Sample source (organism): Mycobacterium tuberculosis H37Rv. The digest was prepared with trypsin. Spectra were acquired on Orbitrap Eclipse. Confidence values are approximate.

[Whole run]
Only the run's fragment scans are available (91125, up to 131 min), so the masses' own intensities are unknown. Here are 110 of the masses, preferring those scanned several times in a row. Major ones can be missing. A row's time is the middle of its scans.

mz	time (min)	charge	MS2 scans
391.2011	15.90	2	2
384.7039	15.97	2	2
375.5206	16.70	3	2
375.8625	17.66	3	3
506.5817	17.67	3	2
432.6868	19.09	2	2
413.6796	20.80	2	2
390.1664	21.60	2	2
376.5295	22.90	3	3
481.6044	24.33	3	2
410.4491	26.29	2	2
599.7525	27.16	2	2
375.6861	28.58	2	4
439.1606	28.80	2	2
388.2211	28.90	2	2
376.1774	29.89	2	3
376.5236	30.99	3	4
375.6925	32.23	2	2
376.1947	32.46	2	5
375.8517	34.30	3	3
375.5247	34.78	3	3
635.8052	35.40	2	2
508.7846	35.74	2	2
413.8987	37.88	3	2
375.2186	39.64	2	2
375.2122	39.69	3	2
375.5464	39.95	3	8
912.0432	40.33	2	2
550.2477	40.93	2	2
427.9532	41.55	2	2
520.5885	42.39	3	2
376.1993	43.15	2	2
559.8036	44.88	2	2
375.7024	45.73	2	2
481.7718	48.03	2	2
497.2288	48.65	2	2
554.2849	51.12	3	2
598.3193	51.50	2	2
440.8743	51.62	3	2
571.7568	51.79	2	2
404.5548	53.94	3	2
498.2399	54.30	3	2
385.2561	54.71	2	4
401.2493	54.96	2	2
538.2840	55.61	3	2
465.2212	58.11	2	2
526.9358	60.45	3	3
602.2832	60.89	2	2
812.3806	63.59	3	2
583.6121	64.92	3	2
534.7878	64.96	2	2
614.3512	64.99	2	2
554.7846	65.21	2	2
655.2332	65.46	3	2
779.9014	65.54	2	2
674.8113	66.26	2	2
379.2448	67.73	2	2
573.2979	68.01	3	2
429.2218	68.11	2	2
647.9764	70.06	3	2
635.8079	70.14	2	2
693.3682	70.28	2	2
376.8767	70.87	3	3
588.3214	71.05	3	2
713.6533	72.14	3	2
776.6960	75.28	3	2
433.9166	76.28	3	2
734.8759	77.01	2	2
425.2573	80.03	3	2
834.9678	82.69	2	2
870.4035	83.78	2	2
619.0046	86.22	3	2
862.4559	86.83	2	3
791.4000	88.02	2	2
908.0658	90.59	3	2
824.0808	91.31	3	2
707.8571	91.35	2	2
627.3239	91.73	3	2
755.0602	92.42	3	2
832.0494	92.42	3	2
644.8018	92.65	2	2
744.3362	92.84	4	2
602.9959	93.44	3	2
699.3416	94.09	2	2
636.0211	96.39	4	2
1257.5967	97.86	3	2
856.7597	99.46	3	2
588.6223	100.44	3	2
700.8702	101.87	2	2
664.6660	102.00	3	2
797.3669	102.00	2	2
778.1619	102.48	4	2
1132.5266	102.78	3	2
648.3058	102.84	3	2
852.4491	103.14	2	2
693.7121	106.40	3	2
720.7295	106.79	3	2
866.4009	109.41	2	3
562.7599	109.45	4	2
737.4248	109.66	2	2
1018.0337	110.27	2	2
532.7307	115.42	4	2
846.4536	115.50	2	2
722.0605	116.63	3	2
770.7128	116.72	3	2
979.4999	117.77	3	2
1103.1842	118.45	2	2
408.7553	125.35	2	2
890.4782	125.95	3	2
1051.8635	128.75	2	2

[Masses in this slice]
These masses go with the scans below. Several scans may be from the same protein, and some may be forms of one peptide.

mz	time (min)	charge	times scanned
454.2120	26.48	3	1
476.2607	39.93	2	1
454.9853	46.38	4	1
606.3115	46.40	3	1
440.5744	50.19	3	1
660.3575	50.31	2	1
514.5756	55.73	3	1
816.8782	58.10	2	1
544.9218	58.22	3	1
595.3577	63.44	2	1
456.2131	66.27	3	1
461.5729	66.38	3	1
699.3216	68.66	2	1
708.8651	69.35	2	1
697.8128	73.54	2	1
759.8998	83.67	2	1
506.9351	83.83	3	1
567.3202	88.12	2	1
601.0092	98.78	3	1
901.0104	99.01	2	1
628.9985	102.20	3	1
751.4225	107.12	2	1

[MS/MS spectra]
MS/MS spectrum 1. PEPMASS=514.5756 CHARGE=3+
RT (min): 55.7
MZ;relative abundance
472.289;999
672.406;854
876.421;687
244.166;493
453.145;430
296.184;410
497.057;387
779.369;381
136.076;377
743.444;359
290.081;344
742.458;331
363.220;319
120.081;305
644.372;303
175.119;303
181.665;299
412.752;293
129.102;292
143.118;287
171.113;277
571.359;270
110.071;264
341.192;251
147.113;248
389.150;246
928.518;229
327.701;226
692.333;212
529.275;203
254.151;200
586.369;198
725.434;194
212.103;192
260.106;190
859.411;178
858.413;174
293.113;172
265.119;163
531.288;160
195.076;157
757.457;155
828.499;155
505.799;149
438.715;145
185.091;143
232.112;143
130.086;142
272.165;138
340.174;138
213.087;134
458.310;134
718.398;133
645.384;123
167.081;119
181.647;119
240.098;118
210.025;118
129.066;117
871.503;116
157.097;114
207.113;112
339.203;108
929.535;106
Putative peptide: VC(cam)EYLPSYTSHGK isolated at M+1
Probability: 99%
Source protein: Probable lipase LipE (lipE, P72041)
Fragment annotation: 876.421 (y8) | 453.145 (internal C(cam)EY) | 779.369 (y7) | 136.076 (imm(Y)) | 129.102 (y1-H2O) | 110.071 (imm(H)) | 341.192 (y3) | 147.113 (y1) | 389.150 (b3) | 692.333 (y6) | 529.275 (y5) | 260.106 (b2) | 859.411 (y8-H2O 13C) | 858.413 (y8-H2O) | 438.715 (y8²⁺) | 232.112 (a2) | 130.086 (y1-NH3)

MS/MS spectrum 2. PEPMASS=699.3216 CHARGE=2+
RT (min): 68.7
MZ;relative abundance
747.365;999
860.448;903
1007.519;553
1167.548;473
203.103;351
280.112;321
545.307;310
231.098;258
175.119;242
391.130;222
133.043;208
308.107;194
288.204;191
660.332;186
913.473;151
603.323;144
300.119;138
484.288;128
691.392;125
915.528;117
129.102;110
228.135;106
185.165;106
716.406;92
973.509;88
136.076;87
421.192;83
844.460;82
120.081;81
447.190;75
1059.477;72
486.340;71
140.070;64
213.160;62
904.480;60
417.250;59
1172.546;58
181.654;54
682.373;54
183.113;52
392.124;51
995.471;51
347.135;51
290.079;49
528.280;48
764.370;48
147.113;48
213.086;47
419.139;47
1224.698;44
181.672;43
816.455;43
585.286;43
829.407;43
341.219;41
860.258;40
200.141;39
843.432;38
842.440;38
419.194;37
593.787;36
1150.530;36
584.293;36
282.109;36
Putative peptide: TEC(cam)FLSDQEIR
Probability: 99%
Source protein: Chorismate pyruvate-lyase (Rv2949c, P9WIC5)
Fragment annotation: 747.365 (y6) | 860.448 (y7) | 1007.519 (y8) | 1167.548 (y9) | 203.103 (a2) | 280.112 (internal C(cam)F-CO) | 545.307 (y4) | 231.098 (b2) | 175.119 (y1) | 391.130 (b3) | 133.043 (imm(C(cam))) | 308.107 (internal C(cam)F) | 288.204 (y2) | 660.332 (y5) | 421.192 (internal C(cam)FL) | 120.081 (imm(F)) | 417.250 (y3) | 290.079 (internal EC(cam)) | 528.280 (y4-NH3) | 213.086 (b2-H2O) | 842.440 (y7-H2O) | 1150.530 (y9-NH3)
Looks chimeric with: RLVDVSQDVIVR (2+, m/z 699.91): 484.288 (b4) | 486.340 (y4) | 816.455 (y7) | 913.473 (b8) | 915.528 (y8) | 1224.698 (b11)

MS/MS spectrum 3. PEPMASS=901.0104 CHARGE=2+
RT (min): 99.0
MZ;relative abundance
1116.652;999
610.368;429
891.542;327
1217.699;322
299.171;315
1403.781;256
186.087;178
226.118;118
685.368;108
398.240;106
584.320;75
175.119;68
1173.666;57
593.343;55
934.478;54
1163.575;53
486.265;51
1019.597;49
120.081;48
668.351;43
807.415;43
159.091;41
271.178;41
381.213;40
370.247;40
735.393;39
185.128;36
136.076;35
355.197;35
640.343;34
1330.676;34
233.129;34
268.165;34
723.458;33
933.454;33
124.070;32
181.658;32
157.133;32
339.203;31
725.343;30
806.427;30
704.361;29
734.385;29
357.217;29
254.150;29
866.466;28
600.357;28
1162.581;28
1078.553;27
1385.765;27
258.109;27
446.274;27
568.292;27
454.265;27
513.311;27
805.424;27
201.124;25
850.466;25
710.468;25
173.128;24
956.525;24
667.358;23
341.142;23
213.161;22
Putative peptide: ANLVWTPQPALPPQLR
Probability: 99%
Source protein: DUF3145 domain-containing protein (Rv2256c, O53530)
Fragment annotation: 1116.652 (y10) | 610.368 (y5) | 891.542 (y8) | 1217.699 (y11) | 299.171 (b3) | 1403.781 (y12) | 186.087 (b2) | 226.118 (internal PQ) | 685.368 (b6) | 398.240 (b4) | 584.320 (b5) | 175.119 (y1) | 593.343 (y5-NH3) | 1019.597 (y9) | 159.091 (imm(W)) | 271.178 (a3) | 381.213 (b4-NH3) | 370.247 (a4) | 185.128 (internal AL) | 723.458 (y6) | 157.133 (internal AL-CO) | 339.203 (internal PQL) | 1385.765 (b13) | 446.274 (y8²⁺) | 513.311 (y4) | 667.358 (b6-H2O) | 213.161 (internal LV)

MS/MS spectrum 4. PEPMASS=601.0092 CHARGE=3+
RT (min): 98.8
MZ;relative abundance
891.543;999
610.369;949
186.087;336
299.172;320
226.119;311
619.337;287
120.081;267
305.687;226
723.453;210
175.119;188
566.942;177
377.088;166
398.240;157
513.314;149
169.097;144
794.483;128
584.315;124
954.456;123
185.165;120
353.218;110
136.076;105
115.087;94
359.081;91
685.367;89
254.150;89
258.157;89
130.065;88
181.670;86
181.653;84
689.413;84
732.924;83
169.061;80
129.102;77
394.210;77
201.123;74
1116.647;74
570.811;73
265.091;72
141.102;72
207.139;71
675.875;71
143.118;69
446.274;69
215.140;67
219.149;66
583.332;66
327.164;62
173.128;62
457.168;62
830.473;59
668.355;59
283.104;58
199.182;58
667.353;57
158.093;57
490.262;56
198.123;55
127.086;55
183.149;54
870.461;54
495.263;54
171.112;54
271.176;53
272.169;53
The same neutral mass as scan 3, in a different charge state and at about the same time. Recurring here: scan 3's b6, y1, y4, y5, y6, y8, y8²⁺ and y10.
Putative peptide: ANLVWTPQPALPPQLR
Probability: 99%
Source protein: DUF3145 domain-containing protein (Rv2256c, O53530)
Fragment annotation: 891.543 (y8) | 610.369 (y5) | 186.087 (b2) | 299.172 (b3) | 226.119 (internal PQ) | 305.687 (y5²⁺) | 723.453 (y6) | 175.119 (y1) | 398.240 (b4) | 513.314 (y4) | 169.097 (internal PA) | 794.483 (y7) | 584.315 (b5) | 685.367 (b6) | 169.061 (b2-NH3) | 394.210 (internal PQPA) | 1116.647 (y10) | 141.102 (internal PA-CO) | 446.274 (y8²⁺) | 327.164 (internal TPQ) | 667.353 (b6-H2O) | 158.093 (a2) | 198.123 (internal PQ-CO) | 271.176 (a3)

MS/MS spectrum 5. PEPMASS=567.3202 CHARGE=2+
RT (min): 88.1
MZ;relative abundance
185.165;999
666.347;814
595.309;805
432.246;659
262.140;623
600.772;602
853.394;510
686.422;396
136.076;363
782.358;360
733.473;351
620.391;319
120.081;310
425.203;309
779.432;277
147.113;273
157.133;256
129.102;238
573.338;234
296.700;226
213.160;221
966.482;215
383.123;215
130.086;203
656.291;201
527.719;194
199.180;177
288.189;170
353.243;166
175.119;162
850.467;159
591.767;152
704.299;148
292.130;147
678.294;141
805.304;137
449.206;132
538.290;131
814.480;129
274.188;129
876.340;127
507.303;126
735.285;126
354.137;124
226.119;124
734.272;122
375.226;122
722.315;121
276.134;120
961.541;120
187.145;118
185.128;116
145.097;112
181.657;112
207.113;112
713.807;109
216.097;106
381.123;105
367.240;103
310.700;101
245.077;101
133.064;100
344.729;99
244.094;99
Putative peptide: TAFQLGVLER
Probability: 90%
Source protein: Acyl-CoA dehydrogenase FadE27 (fadE27, I6Y3Q0)
Fragment annotation: 686.422 (y6) | 120.081 (imm(F)) | 573.338 (y5) | 175.119 (y1) | 814.480 (y7) | 961.541 (y8) | 145.097 (a2)
Looks chimeric with: KHQLLLLADEIYDK (3+, m/z 566.99): 147.113 (y1) | 262.140 (y2) | 425.203 (y3) | 507.303 (b4) | 538.290 (y4) | 620.391 (b5) | 733.473 (b6) | 782.358 (y6) | 853.394 (y7) | 966.482 (y8)

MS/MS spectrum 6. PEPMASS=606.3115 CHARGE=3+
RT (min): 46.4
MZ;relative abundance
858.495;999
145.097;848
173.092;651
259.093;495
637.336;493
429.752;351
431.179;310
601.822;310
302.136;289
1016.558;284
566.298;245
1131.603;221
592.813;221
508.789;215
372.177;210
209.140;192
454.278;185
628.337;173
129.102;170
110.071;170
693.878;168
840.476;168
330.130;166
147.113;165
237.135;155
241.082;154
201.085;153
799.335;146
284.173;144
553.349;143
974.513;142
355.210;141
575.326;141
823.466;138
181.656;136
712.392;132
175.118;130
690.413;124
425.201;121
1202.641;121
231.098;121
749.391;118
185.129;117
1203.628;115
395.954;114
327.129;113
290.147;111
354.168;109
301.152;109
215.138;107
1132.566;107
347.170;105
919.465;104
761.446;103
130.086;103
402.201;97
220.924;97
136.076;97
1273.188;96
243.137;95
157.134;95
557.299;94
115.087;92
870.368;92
Putative peptide: TAEEIAADGTPAHVVAHK
Probability: 99%
Source protein: Glucose-6-phosphate isomerase (pgi, P9WN69)
Fragment annotation: 858.495 (y8) | 145.097 (a2) | 173.092 (b2) | 259.093 (internal EE) | 637.336 (y13²⁺) | 429.752 (y8²⁺) | 431.179 (b4) | 601.822 (y12²⁺) | 302.136 (b3) | 1016.558 (y10) | 566.298 (y11²⁺) | 1131.603 (y11) | 592.813 (y12-H2O²⁺) | 508.789 (y10²⁺) | 372.177 (internal EEI) | 209.140 (internal HV-CO) | 454.278 (y4) | 628.337 (y13-H2O²⁺) | 129.102 (y1-H2O) | 110.071 (imm(H)) | 693.878 (y14²⁺) | 330.130 (internal AEE) | 147.113 (y1) | 237.135 (internal HV) | 241.082 (internal EE-H2O) | 201.085 (internal AE) | 284.173 (y2) | 553.349 (y5) | 355.210 (y3) | 690.413 (y6) | 1202.641 (y12) | 231.098 (internal EE-CO) | 749.391 (y15-H2O²⁺) | 185.129 (internal IA) | 354.168 (internal EEI-H2O) | 215.138 (internal EI-CO) | 761.446 (y7) | 130.086 (y1-NH3) | 243.137 (internal EI) | 157.134 (internal IA-CO) | 557.299 (y11-H2O²⁺)

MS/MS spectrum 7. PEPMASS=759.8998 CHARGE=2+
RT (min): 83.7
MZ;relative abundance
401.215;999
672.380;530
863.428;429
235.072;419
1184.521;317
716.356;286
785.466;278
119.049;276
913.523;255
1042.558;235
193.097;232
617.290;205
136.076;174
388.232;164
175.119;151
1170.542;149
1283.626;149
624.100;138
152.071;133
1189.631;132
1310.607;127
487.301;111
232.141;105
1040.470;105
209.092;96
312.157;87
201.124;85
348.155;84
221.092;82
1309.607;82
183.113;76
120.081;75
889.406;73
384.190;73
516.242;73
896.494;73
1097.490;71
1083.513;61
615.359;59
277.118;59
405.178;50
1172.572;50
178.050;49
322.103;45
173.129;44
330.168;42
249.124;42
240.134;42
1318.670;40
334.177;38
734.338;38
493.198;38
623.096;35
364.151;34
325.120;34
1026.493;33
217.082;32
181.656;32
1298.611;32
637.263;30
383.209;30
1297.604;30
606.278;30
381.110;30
Putative peptide: LSEFEQLGQVGVGR
Probability: 99%
Source protein: Chorismate pyruvate-lyase (Rv2949c, P9WIC5)
Fragment annotation: 672.380 (y7) | 785.466 (y8) | 913.523 (y9) | 1042.558 (y10) | 388.232 (y4) | 175.119 (y1) | 1189.631 (y11) | 487.301 (y5) | 232.141 (y2) | 312.157 (b3-H2O) | 201.124 (b2) | 183.113 (b2-H2O) | 120.081 (imm(F)) | 896.494 (y9-NH3) | 615.359 (y6) | 405.178 (internal FEQ) | 173.129 (a2) | 330.168 (b3) | 1318.670 (y12) | 734.338 (b6) | 364.151 (internal SEF) | 606.278 (b5)

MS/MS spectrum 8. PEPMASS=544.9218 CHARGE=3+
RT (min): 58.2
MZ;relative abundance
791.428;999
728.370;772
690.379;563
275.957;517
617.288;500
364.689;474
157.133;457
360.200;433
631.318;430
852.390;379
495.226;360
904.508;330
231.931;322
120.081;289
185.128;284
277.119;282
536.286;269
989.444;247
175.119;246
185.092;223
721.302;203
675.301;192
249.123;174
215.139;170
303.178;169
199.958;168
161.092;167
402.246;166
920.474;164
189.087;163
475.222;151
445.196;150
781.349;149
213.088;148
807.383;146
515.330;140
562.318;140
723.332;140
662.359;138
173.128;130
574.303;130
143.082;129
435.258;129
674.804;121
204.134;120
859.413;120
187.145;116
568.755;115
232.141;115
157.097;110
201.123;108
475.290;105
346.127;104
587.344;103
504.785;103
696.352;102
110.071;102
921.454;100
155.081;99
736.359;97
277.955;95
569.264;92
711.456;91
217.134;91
Putative peptide: FEVTEDPSPGVDGQR
Probability: 99%
Source protein: DUF3145 domain-containing protein (Rv2256c, O53530)
Fragment annotation: 728.370 (y7) | 364.689 (y7²⁺) | 360.200 (y3) | 631.318 (y6) | 120.081 (imm(F)) | 277.119 (b2) | 175.119 (y1) | 721.302 (b6) | 249.123 (a2) | 303.178 (y2) | 475.222 (y4) | 445.196 (internal VTED) | 346.127 (internal TED)
Looks chimeric with: ALITGASTGIGK (2+, m/z 544.82): 185.128 (b2) | 204.134 (y2) | 475.290 (y5) | 562.318 (y6) | 690.379 (y8) | 791.428 (y9) | 904.508 (y10)

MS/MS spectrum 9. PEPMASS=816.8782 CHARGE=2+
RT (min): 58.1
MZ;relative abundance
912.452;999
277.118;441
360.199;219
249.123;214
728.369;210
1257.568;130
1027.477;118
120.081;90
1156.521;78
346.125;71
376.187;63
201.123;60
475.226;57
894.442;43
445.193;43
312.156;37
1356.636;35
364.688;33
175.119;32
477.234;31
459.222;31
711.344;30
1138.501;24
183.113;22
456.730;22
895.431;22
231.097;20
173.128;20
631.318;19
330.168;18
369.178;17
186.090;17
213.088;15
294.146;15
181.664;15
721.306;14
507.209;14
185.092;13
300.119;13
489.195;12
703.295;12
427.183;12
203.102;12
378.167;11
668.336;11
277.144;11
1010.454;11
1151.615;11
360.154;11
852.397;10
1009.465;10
Same neutral mass as scan 8, in a different charge state and at about the same time. The peaks in common include that scan's b2, b6, y1, y3, y4, y6, y7 and y7²⁺.
Putative peptide: FEVTEDPSPGVDGQR
Probability: 99%
Source protein: DUF3145 domain-containing protein (Rv2256c, O53530)
Fragment annotation: 912.452 (y9) | 277.118 (b2) | 360.199 (y3) | 249.123 (a2) | 728.369 (y7) | 1257.568 (y12) | 1027.477 (y10) | 120.081 (imm(F)) | 1156.521 (y11) | 346.125 (internal TED) | 376.187 (b3) | 201.123 (internal VT) | 475.226 (y4) | 894.442 (y9-H2O) | 445.193 (internal VTED) | 312.156 (internal EVT-H2O) | 1356.636 (y13) | 364.688 (y7²⁺) | 175.119 (y1) | 477.234 (b4) | 459.222 (b4-H2O) | 711.344 (y7-NH3) | 1138.501 (y11-H2O) | 183.113 (internal VT-H2O) | 456.730 (y9²⁺) | 895.431 (y9-NH3) | 231.097 (internal TE) | 173.128 (internal VT-CO) | 631.318 (y6) | 330.168 (internal EVT) | 369.178 (internal PGVD) | 213.088 (internal DP) | 721.306 (b6) | 185.092 (internal PS) | 300.119 (internal DPS) | 703.295 (b6-H2O) | 203.102 (internal TE-CO) | 1010.454 (y10-NH3) | 1009.465 (y10-H2O)

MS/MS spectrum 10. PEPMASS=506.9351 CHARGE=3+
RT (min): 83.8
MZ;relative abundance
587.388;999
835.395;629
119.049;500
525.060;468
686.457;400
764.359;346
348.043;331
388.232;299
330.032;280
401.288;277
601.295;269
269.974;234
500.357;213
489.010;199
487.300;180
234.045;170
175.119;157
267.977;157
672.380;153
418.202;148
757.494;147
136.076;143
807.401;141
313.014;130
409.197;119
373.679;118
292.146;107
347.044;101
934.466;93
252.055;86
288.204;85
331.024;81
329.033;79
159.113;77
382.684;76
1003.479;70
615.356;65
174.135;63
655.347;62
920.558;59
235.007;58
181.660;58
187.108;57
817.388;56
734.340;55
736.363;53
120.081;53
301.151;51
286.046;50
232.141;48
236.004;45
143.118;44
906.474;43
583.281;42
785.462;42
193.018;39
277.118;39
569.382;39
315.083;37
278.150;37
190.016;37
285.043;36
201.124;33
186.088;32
Same neutral mass as scan 7, in a different charge state and at about the same time. Recurring here: that scan's b6, y1, y2, y4, y5, y6, y7 and y8.
Putative peptide: LSEFEQLGQVGVGR
Probability: 90%
Source protein: Chorismate pyruvate-lyase (Rv2949c, P9WIC5)
Fragment annotation: 388.232 (y4) | 487.300 (y5) | 175.119 (y1) | 672.380 (y7) | 615.356 (y6) | 655.347 (y7-NH3) | 734.340 (b6) | 120.081 (imm(F)) | 232.141 (y2) | 785.462 (y8) | 201.124 (b2)

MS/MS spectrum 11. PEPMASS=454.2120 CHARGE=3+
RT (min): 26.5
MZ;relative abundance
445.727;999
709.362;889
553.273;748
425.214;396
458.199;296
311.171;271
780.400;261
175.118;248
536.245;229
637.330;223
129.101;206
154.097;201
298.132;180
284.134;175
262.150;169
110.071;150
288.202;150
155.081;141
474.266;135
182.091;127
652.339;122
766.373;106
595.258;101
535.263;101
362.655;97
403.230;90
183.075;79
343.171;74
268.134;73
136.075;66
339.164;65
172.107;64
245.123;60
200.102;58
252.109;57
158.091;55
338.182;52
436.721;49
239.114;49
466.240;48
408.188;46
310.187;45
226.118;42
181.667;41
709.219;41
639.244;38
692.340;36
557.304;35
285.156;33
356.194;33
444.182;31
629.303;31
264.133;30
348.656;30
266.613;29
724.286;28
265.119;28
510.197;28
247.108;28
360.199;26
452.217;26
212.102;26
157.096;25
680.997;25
Putative peptide: RADDHEYAVER
Probability: 99%
Source protein: Probable lipase LipE (lipE, P72041)
Fragment annotation: 458.199 (b4) | 175.118 (y1) | 637.330 (y5) | 298.132 (b5²⁺) | 110.071 (imm(H)) | 474.266 (y4) | 766.373 (y6) | 595.258 (b5) | 362.655 (b6²⁺) | 403.230 (y3) | 343.171 (b3) | 136.075 (imm(Y)) | 158.091 (y1-NH3) | 444.182 (b7²⁺) | 452.217 (y7²⁺)
Looks chimeric with: QAGVQYSR (2+, m/z 454.73): 200.102 (b2) | 262.150 (y2) | 356.194 (b4) | 425.214 (y3) | 553.273 (y4) | 652.339 (y5) | 709.362 (y6) | 780.400 (y7)

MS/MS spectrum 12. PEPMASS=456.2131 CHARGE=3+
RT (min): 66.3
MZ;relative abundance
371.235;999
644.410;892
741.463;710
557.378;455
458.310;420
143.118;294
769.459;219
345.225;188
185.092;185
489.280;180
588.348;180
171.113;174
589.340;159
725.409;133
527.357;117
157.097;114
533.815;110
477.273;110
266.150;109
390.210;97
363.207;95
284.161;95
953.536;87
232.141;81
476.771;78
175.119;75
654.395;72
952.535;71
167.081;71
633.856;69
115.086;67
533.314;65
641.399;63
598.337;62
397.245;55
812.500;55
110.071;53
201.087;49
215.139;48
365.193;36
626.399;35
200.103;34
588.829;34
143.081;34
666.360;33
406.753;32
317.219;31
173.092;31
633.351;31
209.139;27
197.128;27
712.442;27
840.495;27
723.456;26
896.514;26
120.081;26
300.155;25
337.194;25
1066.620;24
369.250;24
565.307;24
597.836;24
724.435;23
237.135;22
Putative peptide: unassigned

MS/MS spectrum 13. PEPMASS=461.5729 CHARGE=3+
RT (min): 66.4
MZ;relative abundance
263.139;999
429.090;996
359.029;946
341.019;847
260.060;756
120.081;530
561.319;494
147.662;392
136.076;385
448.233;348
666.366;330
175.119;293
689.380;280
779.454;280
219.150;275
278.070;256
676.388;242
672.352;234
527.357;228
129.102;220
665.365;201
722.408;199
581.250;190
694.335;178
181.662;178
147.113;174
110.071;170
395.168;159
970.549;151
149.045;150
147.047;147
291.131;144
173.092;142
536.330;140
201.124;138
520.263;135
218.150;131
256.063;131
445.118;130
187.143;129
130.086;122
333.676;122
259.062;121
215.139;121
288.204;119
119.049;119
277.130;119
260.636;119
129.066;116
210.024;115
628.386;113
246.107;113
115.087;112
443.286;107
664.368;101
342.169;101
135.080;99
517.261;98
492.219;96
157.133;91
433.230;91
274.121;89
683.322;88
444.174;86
Putative peptide: AGM(ox)HPAIQLC(cam)IR
Probability: 99%
Source protein: Probable lipase LipE (lipE, P72041)
Fragment annotation: 561.319 (y4) | 448.233 (y3) | 175.119 (y1) | 689.380 (y5) | 672.352 (y5-NH3) | 581.250 (b6) | 694.335 (b7) | 110.071 (imm(H)) | 970.549 (y8) | 291.131 (b6²⁺) | 288.204 (y2) | 129.066 (b2)

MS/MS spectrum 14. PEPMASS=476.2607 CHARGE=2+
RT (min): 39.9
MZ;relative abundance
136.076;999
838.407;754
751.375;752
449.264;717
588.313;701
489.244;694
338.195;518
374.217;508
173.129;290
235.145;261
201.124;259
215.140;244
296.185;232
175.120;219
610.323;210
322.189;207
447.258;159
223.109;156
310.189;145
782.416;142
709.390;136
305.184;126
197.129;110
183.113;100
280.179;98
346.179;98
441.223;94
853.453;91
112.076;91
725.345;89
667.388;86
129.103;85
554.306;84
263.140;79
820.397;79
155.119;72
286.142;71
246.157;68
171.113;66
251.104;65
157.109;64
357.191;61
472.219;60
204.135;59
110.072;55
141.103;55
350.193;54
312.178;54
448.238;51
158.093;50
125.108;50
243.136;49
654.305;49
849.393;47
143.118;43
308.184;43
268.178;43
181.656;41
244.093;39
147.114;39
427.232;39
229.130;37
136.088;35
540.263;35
Putative peptide: EIVYAATGK
Probability: 99%
Source protein: Probable lipase LipE (lipE, P72041)
Fragment annotation: 136.076 (imm(Y)) | 215.140 (a2) | 610.323 (y6) | 447.258 (y5) | 709.390 (y7) | 305.184 (y3) | 129.103 (y1-H2O) | 204.135 (y2) | 243.136 (b2) | 147.114 (y1)
Looks chimeric with: LSYVDQAR (2+, m/z 476.25): 175.120 (y1) | 201.124 (b2) | 246.157 (y2) | 374.217 (y3) | 489.244 (y4) | 588.313 (y5) | 751.375 (y6) | 838.407 (y7)

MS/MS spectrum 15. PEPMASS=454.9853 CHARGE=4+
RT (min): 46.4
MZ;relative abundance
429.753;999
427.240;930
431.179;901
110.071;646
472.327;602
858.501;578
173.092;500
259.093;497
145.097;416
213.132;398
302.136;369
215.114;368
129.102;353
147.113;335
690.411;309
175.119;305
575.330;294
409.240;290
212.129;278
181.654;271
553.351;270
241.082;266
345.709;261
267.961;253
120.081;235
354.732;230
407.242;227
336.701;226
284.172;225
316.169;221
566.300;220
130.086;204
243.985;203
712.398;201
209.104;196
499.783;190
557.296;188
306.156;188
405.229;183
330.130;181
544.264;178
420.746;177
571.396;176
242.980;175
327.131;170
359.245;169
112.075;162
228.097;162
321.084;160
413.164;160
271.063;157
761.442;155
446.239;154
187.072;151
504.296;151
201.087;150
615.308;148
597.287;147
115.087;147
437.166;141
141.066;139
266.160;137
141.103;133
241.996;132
The same neutral mass as scan 6, in a different charge state and at about the same time. Recurring here: scan 6's y1, y2, y5, y6, y7, y8, y8²⁺ and y11²⁺.
Putative peptide: TAEEIAADGTPAHVVAHK
Probability: 99%
Source protein: Glucose-6-phosphate isomerase (pgi, P9WN69)
Fragment annotation: 429.753 (y8²⁺) | 431.179 (b4) | 110.071 (imm(H)) | 858.501 (y8) | 173.092 (b2) | 259.093 (internal EE) | 145.097 (a2) | 302.136 (b3) | 129.102 (y1-H2O) | 147.113 (y1) | 690.411 (y6) | 575.330 (internal PAHVVA) | 553.351 (y5) | 241.082 (internal EE-H2O) | 345.709 (y6²⁺) | 407.242 (internal AHVV) | 284.172 (y2) | 566.300 (y11²⁺) | 130.086 (y1-NH3) | 209.104 (internal AH) | 499.783 (y10-H2O²⁺) | 557.296 (y11-H2O²⁺) | 306.156 (internal PAH) | 405.229 (internal PAHV) | 330.130 (internal AEE) | 544.264 (b5) | 413.164 (b4-H2O) | 761.442 (y7) | 187.072 (internal AD) | 504.296 (internal PAHVV) | 201.087 (internal AE) | 615.308 (b6) | 597.287 (b6-H2O) | 266.160 (y2-H2O)

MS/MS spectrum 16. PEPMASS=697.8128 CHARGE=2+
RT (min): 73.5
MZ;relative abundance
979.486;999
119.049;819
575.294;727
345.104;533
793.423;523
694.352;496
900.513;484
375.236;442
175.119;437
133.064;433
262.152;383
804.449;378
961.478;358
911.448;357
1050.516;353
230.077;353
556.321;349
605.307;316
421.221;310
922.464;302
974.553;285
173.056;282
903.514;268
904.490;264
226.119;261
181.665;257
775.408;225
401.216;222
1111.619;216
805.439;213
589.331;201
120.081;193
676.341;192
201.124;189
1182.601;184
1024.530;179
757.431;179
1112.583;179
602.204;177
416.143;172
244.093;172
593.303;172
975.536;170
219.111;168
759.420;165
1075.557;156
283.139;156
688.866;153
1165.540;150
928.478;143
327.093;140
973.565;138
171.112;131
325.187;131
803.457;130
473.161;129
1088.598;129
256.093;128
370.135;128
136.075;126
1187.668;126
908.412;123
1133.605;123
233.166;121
Putative peptide: DGGDAGEVTW(diox)LSR
Probability: 90%
Source protein: DUF3145 domain-containing protein (Rv2256c, O53530)
Fragment annotation: 979.486 (y8) | 575.294 (y4-H2O) | 345.104 (b4) | 793.423 (y6) | 694.352 (y5) | 375.236 (y3) | 175.119 (y1) | 262.152 (y2) | 961.478 (y8-H2O) | 1050.516 (y9) | 230.077 (b3) | 922.464 (y7) | 173.056 (b2) | 775.408 (y6-H2O) | 676.341 (y5-H2O) | 201.124 (internal VT) | 602.204 (b7) | 416.143 (b5) | 244.093 (internal GDA) | 593.303 (y4) | 1165.540 (y10) | 327.093 (b4-H2O) | 473.161 (b6)

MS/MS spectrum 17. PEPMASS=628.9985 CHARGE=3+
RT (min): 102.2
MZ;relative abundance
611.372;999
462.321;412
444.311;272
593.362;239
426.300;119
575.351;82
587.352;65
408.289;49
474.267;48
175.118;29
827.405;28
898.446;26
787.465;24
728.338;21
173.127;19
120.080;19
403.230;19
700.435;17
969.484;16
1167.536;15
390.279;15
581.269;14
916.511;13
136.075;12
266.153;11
Putative peptide: NSEHLFVAAESLIAIDR
Probability: 90%
Source protein: Chorismate pyruvate-lyase (Rv2949c, P9WIC5)
Fragment annotation: 587.352 (y5) | 474.267 (y4) | 175.118 (y1) | 827.405 (b7) | 898.446 (b8) | 787.465 (y7) | 728.338 (b6) | 120.080 (imm(F)) | 403.230 (y3) | 700.435 (y6) | 969.484 (b9) | 1167.536 (b11-H2O) | 581.269 (b5) | 916.511 (y8)

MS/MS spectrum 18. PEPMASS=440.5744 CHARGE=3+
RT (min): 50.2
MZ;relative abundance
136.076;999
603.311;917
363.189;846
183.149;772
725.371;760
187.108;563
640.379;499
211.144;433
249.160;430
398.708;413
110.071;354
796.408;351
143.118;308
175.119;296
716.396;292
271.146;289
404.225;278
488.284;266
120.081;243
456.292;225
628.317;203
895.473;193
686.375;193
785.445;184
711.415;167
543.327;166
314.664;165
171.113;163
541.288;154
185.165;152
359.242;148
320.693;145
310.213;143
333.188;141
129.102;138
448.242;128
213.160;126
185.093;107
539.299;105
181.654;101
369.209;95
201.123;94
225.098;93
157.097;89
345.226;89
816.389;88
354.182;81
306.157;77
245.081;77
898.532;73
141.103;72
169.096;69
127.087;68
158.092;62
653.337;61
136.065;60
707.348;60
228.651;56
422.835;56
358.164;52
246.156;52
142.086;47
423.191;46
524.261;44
Putative peptide: DVPLVAPSHATGR
Probability: 99%
Source protein: Probable lipase LipE (lipE, P72041)
Fragment annotation: 363.189 (y7²⁺) | 725.371 (y7) | 187.108 (a2) | 398.708 (y8²⁺) | 110.071 (imm(H)) | 796.408 (y8) | 175.119 (y1) | 271.146 (y5²⁺) | 404.225 (y4) | 628.317 (y6) | 895.473 (y9) | 314.664 (y6²⁺) | 541.288 (y5) | 310.213 (internal VPL) | 333.188 (y3) | 448.242 (y9²⁺) | 369.209 (y11³⁺) | 354.182 (y7-H2O²⁺) | 158.092 (y1-NH3) | 524.261 (y5-NH3)
Looks chimeric with: GIAPSPALR (2+, m/z 441.26): 171.113 (b2) | 359.242 (y3) | 456.292 (y4) | 543.327 (y5) | 640.379 (y6) | 711.415 (y7)

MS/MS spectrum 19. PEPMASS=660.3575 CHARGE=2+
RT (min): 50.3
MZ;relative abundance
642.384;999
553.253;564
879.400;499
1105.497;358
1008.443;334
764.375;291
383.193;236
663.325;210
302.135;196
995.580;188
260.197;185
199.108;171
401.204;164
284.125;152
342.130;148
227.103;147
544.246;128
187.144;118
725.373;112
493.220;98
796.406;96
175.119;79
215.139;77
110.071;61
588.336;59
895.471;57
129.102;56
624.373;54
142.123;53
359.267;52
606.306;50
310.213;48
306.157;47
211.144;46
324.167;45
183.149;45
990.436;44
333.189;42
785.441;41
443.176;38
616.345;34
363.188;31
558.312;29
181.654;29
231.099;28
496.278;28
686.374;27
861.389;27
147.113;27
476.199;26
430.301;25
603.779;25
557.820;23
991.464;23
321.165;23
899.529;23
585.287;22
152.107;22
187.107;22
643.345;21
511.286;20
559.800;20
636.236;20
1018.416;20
The same neutral mass as scan 18, in a different charge state and at about the same time. Recurring here: that scan's y1, y3, y7, y7²⁺, y8 and y9.
Putative peptide: DVPLVAPSHATGR
Probability: 90%
Source protein: Probable lipase LipE (lipE, P72041)
Fragment annotation: 725.373 (y7) | 796.406 (y8) | 175.119 (y1) | 110.071 (imm(H)) | 895.471 (y9) | 333.189 (y3) | 363.188 (y7²⁺) | 496.278 (y10-NH3²⁺) | 187.107 (a2)
Looks chimeric with: LTPEDTGLC(cam)SAR (2+, m/z 660.32): 215.139 (b2) | 493.220 (y4) | 606.306 (y5) | 663.325 (y6) | 764.375 (y7) | 879.400 (y8) | 1008.443 (y9) | 1105.497 (y10)

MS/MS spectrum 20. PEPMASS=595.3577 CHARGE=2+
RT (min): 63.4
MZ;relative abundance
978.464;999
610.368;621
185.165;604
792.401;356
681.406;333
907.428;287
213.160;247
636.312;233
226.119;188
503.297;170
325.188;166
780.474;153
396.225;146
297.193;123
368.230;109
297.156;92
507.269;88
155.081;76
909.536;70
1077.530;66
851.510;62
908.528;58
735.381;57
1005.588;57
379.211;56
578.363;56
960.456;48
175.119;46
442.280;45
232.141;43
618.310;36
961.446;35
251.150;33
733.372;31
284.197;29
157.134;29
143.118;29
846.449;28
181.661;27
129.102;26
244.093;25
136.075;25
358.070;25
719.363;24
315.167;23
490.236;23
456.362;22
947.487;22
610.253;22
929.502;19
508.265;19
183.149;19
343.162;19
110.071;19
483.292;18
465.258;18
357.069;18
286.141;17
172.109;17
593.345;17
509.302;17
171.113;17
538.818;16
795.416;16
Putative peptide: LAPGAVAPAPLGR
Probability: 99%
Source protein: tRNA (adenine(58)-N(1))-methyltransferase TrmI (trmI, P9WFZ1)
Fragment annotation: 610.368 (y6) | 681.406 (y7) | 226.119 (internal APG) | 503.297 (y11²⁺) | 325.188 (internal PGAV) | 780.474 (y8) | 396.225 (internal PGAVA) | 297.156 (internal APGA) | 851.510 (y9) | 908.528 (y10) | 1005.588 (y11) | 175.119 (y1) | 442.280 (y4) | 232.141 (y2) | 157.134 (a2) | 593.345 (y6-NH3) | 538.818 (y12²⁺)
Looks chimeric with: LVADGVEQFGR (2+, m/z 595.81): 213.160 (b2) | 284.197 (b3) | 379.211 (y3) | 507.269 (y4) | 636.312 (y5) | 735.381 (y6) | 792.401 (y7) | 907.428 (y8) | 978.464 (y9) | 1077.530 (y10)

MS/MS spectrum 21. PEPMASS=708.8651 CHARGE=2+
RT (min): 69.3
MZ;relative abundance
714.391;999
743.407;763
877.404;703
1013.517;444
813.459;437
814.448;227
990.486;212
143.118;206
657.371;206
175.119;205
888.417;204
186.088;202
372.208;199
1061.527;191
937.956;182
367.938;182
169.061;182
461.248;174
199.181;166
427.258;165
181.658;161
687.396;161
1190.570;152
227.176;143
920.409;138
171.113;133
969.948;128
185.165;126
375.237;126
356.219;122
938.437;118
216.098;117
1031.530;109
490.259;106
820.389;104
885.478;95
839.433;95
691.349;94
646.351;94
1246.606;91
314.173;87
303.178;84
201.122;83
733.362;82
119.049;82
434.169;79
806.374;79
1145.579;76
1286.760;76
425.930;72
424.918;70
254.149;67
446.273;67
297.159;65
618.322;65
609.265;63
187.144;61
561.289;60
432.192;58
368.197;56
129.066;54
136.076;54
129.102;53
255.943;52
Putative peptide: AVTNW(diox)VGPVGTGAR
Probability: 90%
Source protein: DUF3145 domain-containing protein (Rv2256c, O53530)
Fragment annotation: 714.391 (y8) | 1013.517 (b10) | 813.459 (y9) | 143.118 (a2) | 657.371 (y7) | 175.119 (y1) | 461.248 (y5) | 171.113 (b2) | 216.098 (internal GTG) | 1031.530 (y10) | 1246.606 (y12) | 303.178 (y3) | 434.169 (internal TNW(diox)) | 1145.579 (y11) | 254.149 (b3-H2O) | 432.192 (internal NW(diox)V) | 368.197 (b4-H2O)

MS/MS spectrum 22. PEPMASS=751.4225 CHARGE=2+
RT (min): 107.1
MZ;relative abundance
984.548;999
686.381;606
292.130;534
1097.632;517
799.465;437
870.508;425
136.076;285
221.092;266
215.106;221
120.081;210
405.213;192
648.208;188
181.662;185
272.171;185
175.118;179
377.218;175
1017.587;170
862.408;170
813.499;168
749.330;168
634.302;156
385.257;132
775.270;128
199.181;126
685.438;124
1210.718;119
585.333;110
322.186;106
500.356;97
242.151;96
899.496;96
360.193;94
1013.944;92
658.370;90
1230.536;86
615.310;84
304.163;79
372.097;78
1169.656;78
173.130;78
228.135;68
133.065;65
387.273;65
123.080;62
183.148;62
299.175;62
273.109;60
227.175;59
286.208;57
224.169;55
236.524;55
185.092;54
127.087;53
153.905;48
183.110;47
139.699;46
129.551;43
Putative peptide: YGALLNAITAEIPR
Probability: 99%
Source protein: Probable lipase LipE (lipE, P72041)
Fragment annotation: 984.548 (y9) | 686.381 (y6) | 292.130 (b3) | 1097.632 (y10) | 799.465 (y7) | 870.508 (y8) | 136.076 (imm(Y)) | 221.092 (b2) | 405.213 (b4) | 272.171 (y2) | 175.118 (y1) | 377.218 (a4) | 385.257 (y3) | 199.181 (internal LL-CO) | 1210.718 (y11) | 585.333 (y5) | 242.151 (internal GAL) | 899.496 (b9-H2O) | 615.310 (b6-NH3) | 228.135 (internal LN) | 227.175 (internal LL)

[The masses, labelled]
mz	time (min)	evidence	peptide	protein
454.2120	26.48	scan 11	RADDHEYAVER	lipE
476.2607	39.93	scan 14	EIVYAATGK	lipE
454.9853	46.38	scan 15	TAEEIAADGTPAHVVAHK	pgi
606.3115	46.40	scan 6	TAEEIAADGTPAHVVAHK	pgi
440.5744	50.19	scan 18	DVPLVAPSHATGR	lipE
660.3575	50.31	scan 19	DVPLVAPSHATGR	lipE
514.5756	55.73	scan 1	VC(cam)EYLPSYTSHGK isolated at M+1	lipE
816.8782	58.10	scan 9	FEVTEDPSPGVDGQR	DUF3145 domain-containing protein (O53530)
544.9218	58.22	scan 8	FEVTEDPSPGVDGQR	DUF3145 domain-containing protein (O53530)
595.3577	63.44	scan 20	LAPGAVAPAPLGR	trmI
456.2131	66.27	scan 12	unlabelled	-
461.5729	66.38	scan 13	AGM(ox)HPAIQLC(cam)IR	lipE
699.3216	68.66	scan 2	TEC(cam)FLSDQEIR	Rv2949c
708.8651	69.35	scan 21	AVTNW(diox)VGPVGTGAR	DUF3145 domain-containing protein (O53530)
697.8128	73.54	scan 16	DGGDAGEVTW(diox)LSR	DUF3145 domain-containing protein (O53530)
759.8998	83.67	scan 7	LSEFEQLGQVGVGR	Rv2949c
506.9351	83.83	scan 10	LSEFEQLGQVGVGR	Rv2949c
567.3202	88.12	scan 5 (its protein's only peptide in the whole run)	TAFQLGVLER	fadE27 (rests on one peptide)
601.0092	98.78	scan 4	ANLVWTPQPALPPQLR	DUF3145 domain-containing protein (O53530)
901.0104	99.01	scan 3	ANLVWTPQPALPPQLR	DUF3145 domain-containing protein (O53530)
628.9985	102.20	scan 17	NSEHLFVAAESLIAIDR	Rv2949c
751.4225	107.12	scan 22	YGALLNAITAEIPR	lipE

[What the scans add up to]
- Scans 1, 11, 13, 14, 18, 19 and 22: 6 peptides of Probable lipase LipE (lipE, P72041). These scans cover residues 46-57, 122-134, 161-171, 198-206, 233-245 and 398-411 of its 415 residues.
- Scans 2, 7, 10 and 17: 3 peptides of Chorismate pyruvate-lyase (Rv2949c, P9WIC5). These scans cover residues 2-12, 56-69 and 81-97 of its 199 residues.
- Scans 3, 4, 8, 9, 16 and 21: 4 peptides of DUF3145 domain-containing protein (Rv2256c, O53530). These scans cover residues 47-76, 89-103 and 162-174 of its 177 residues.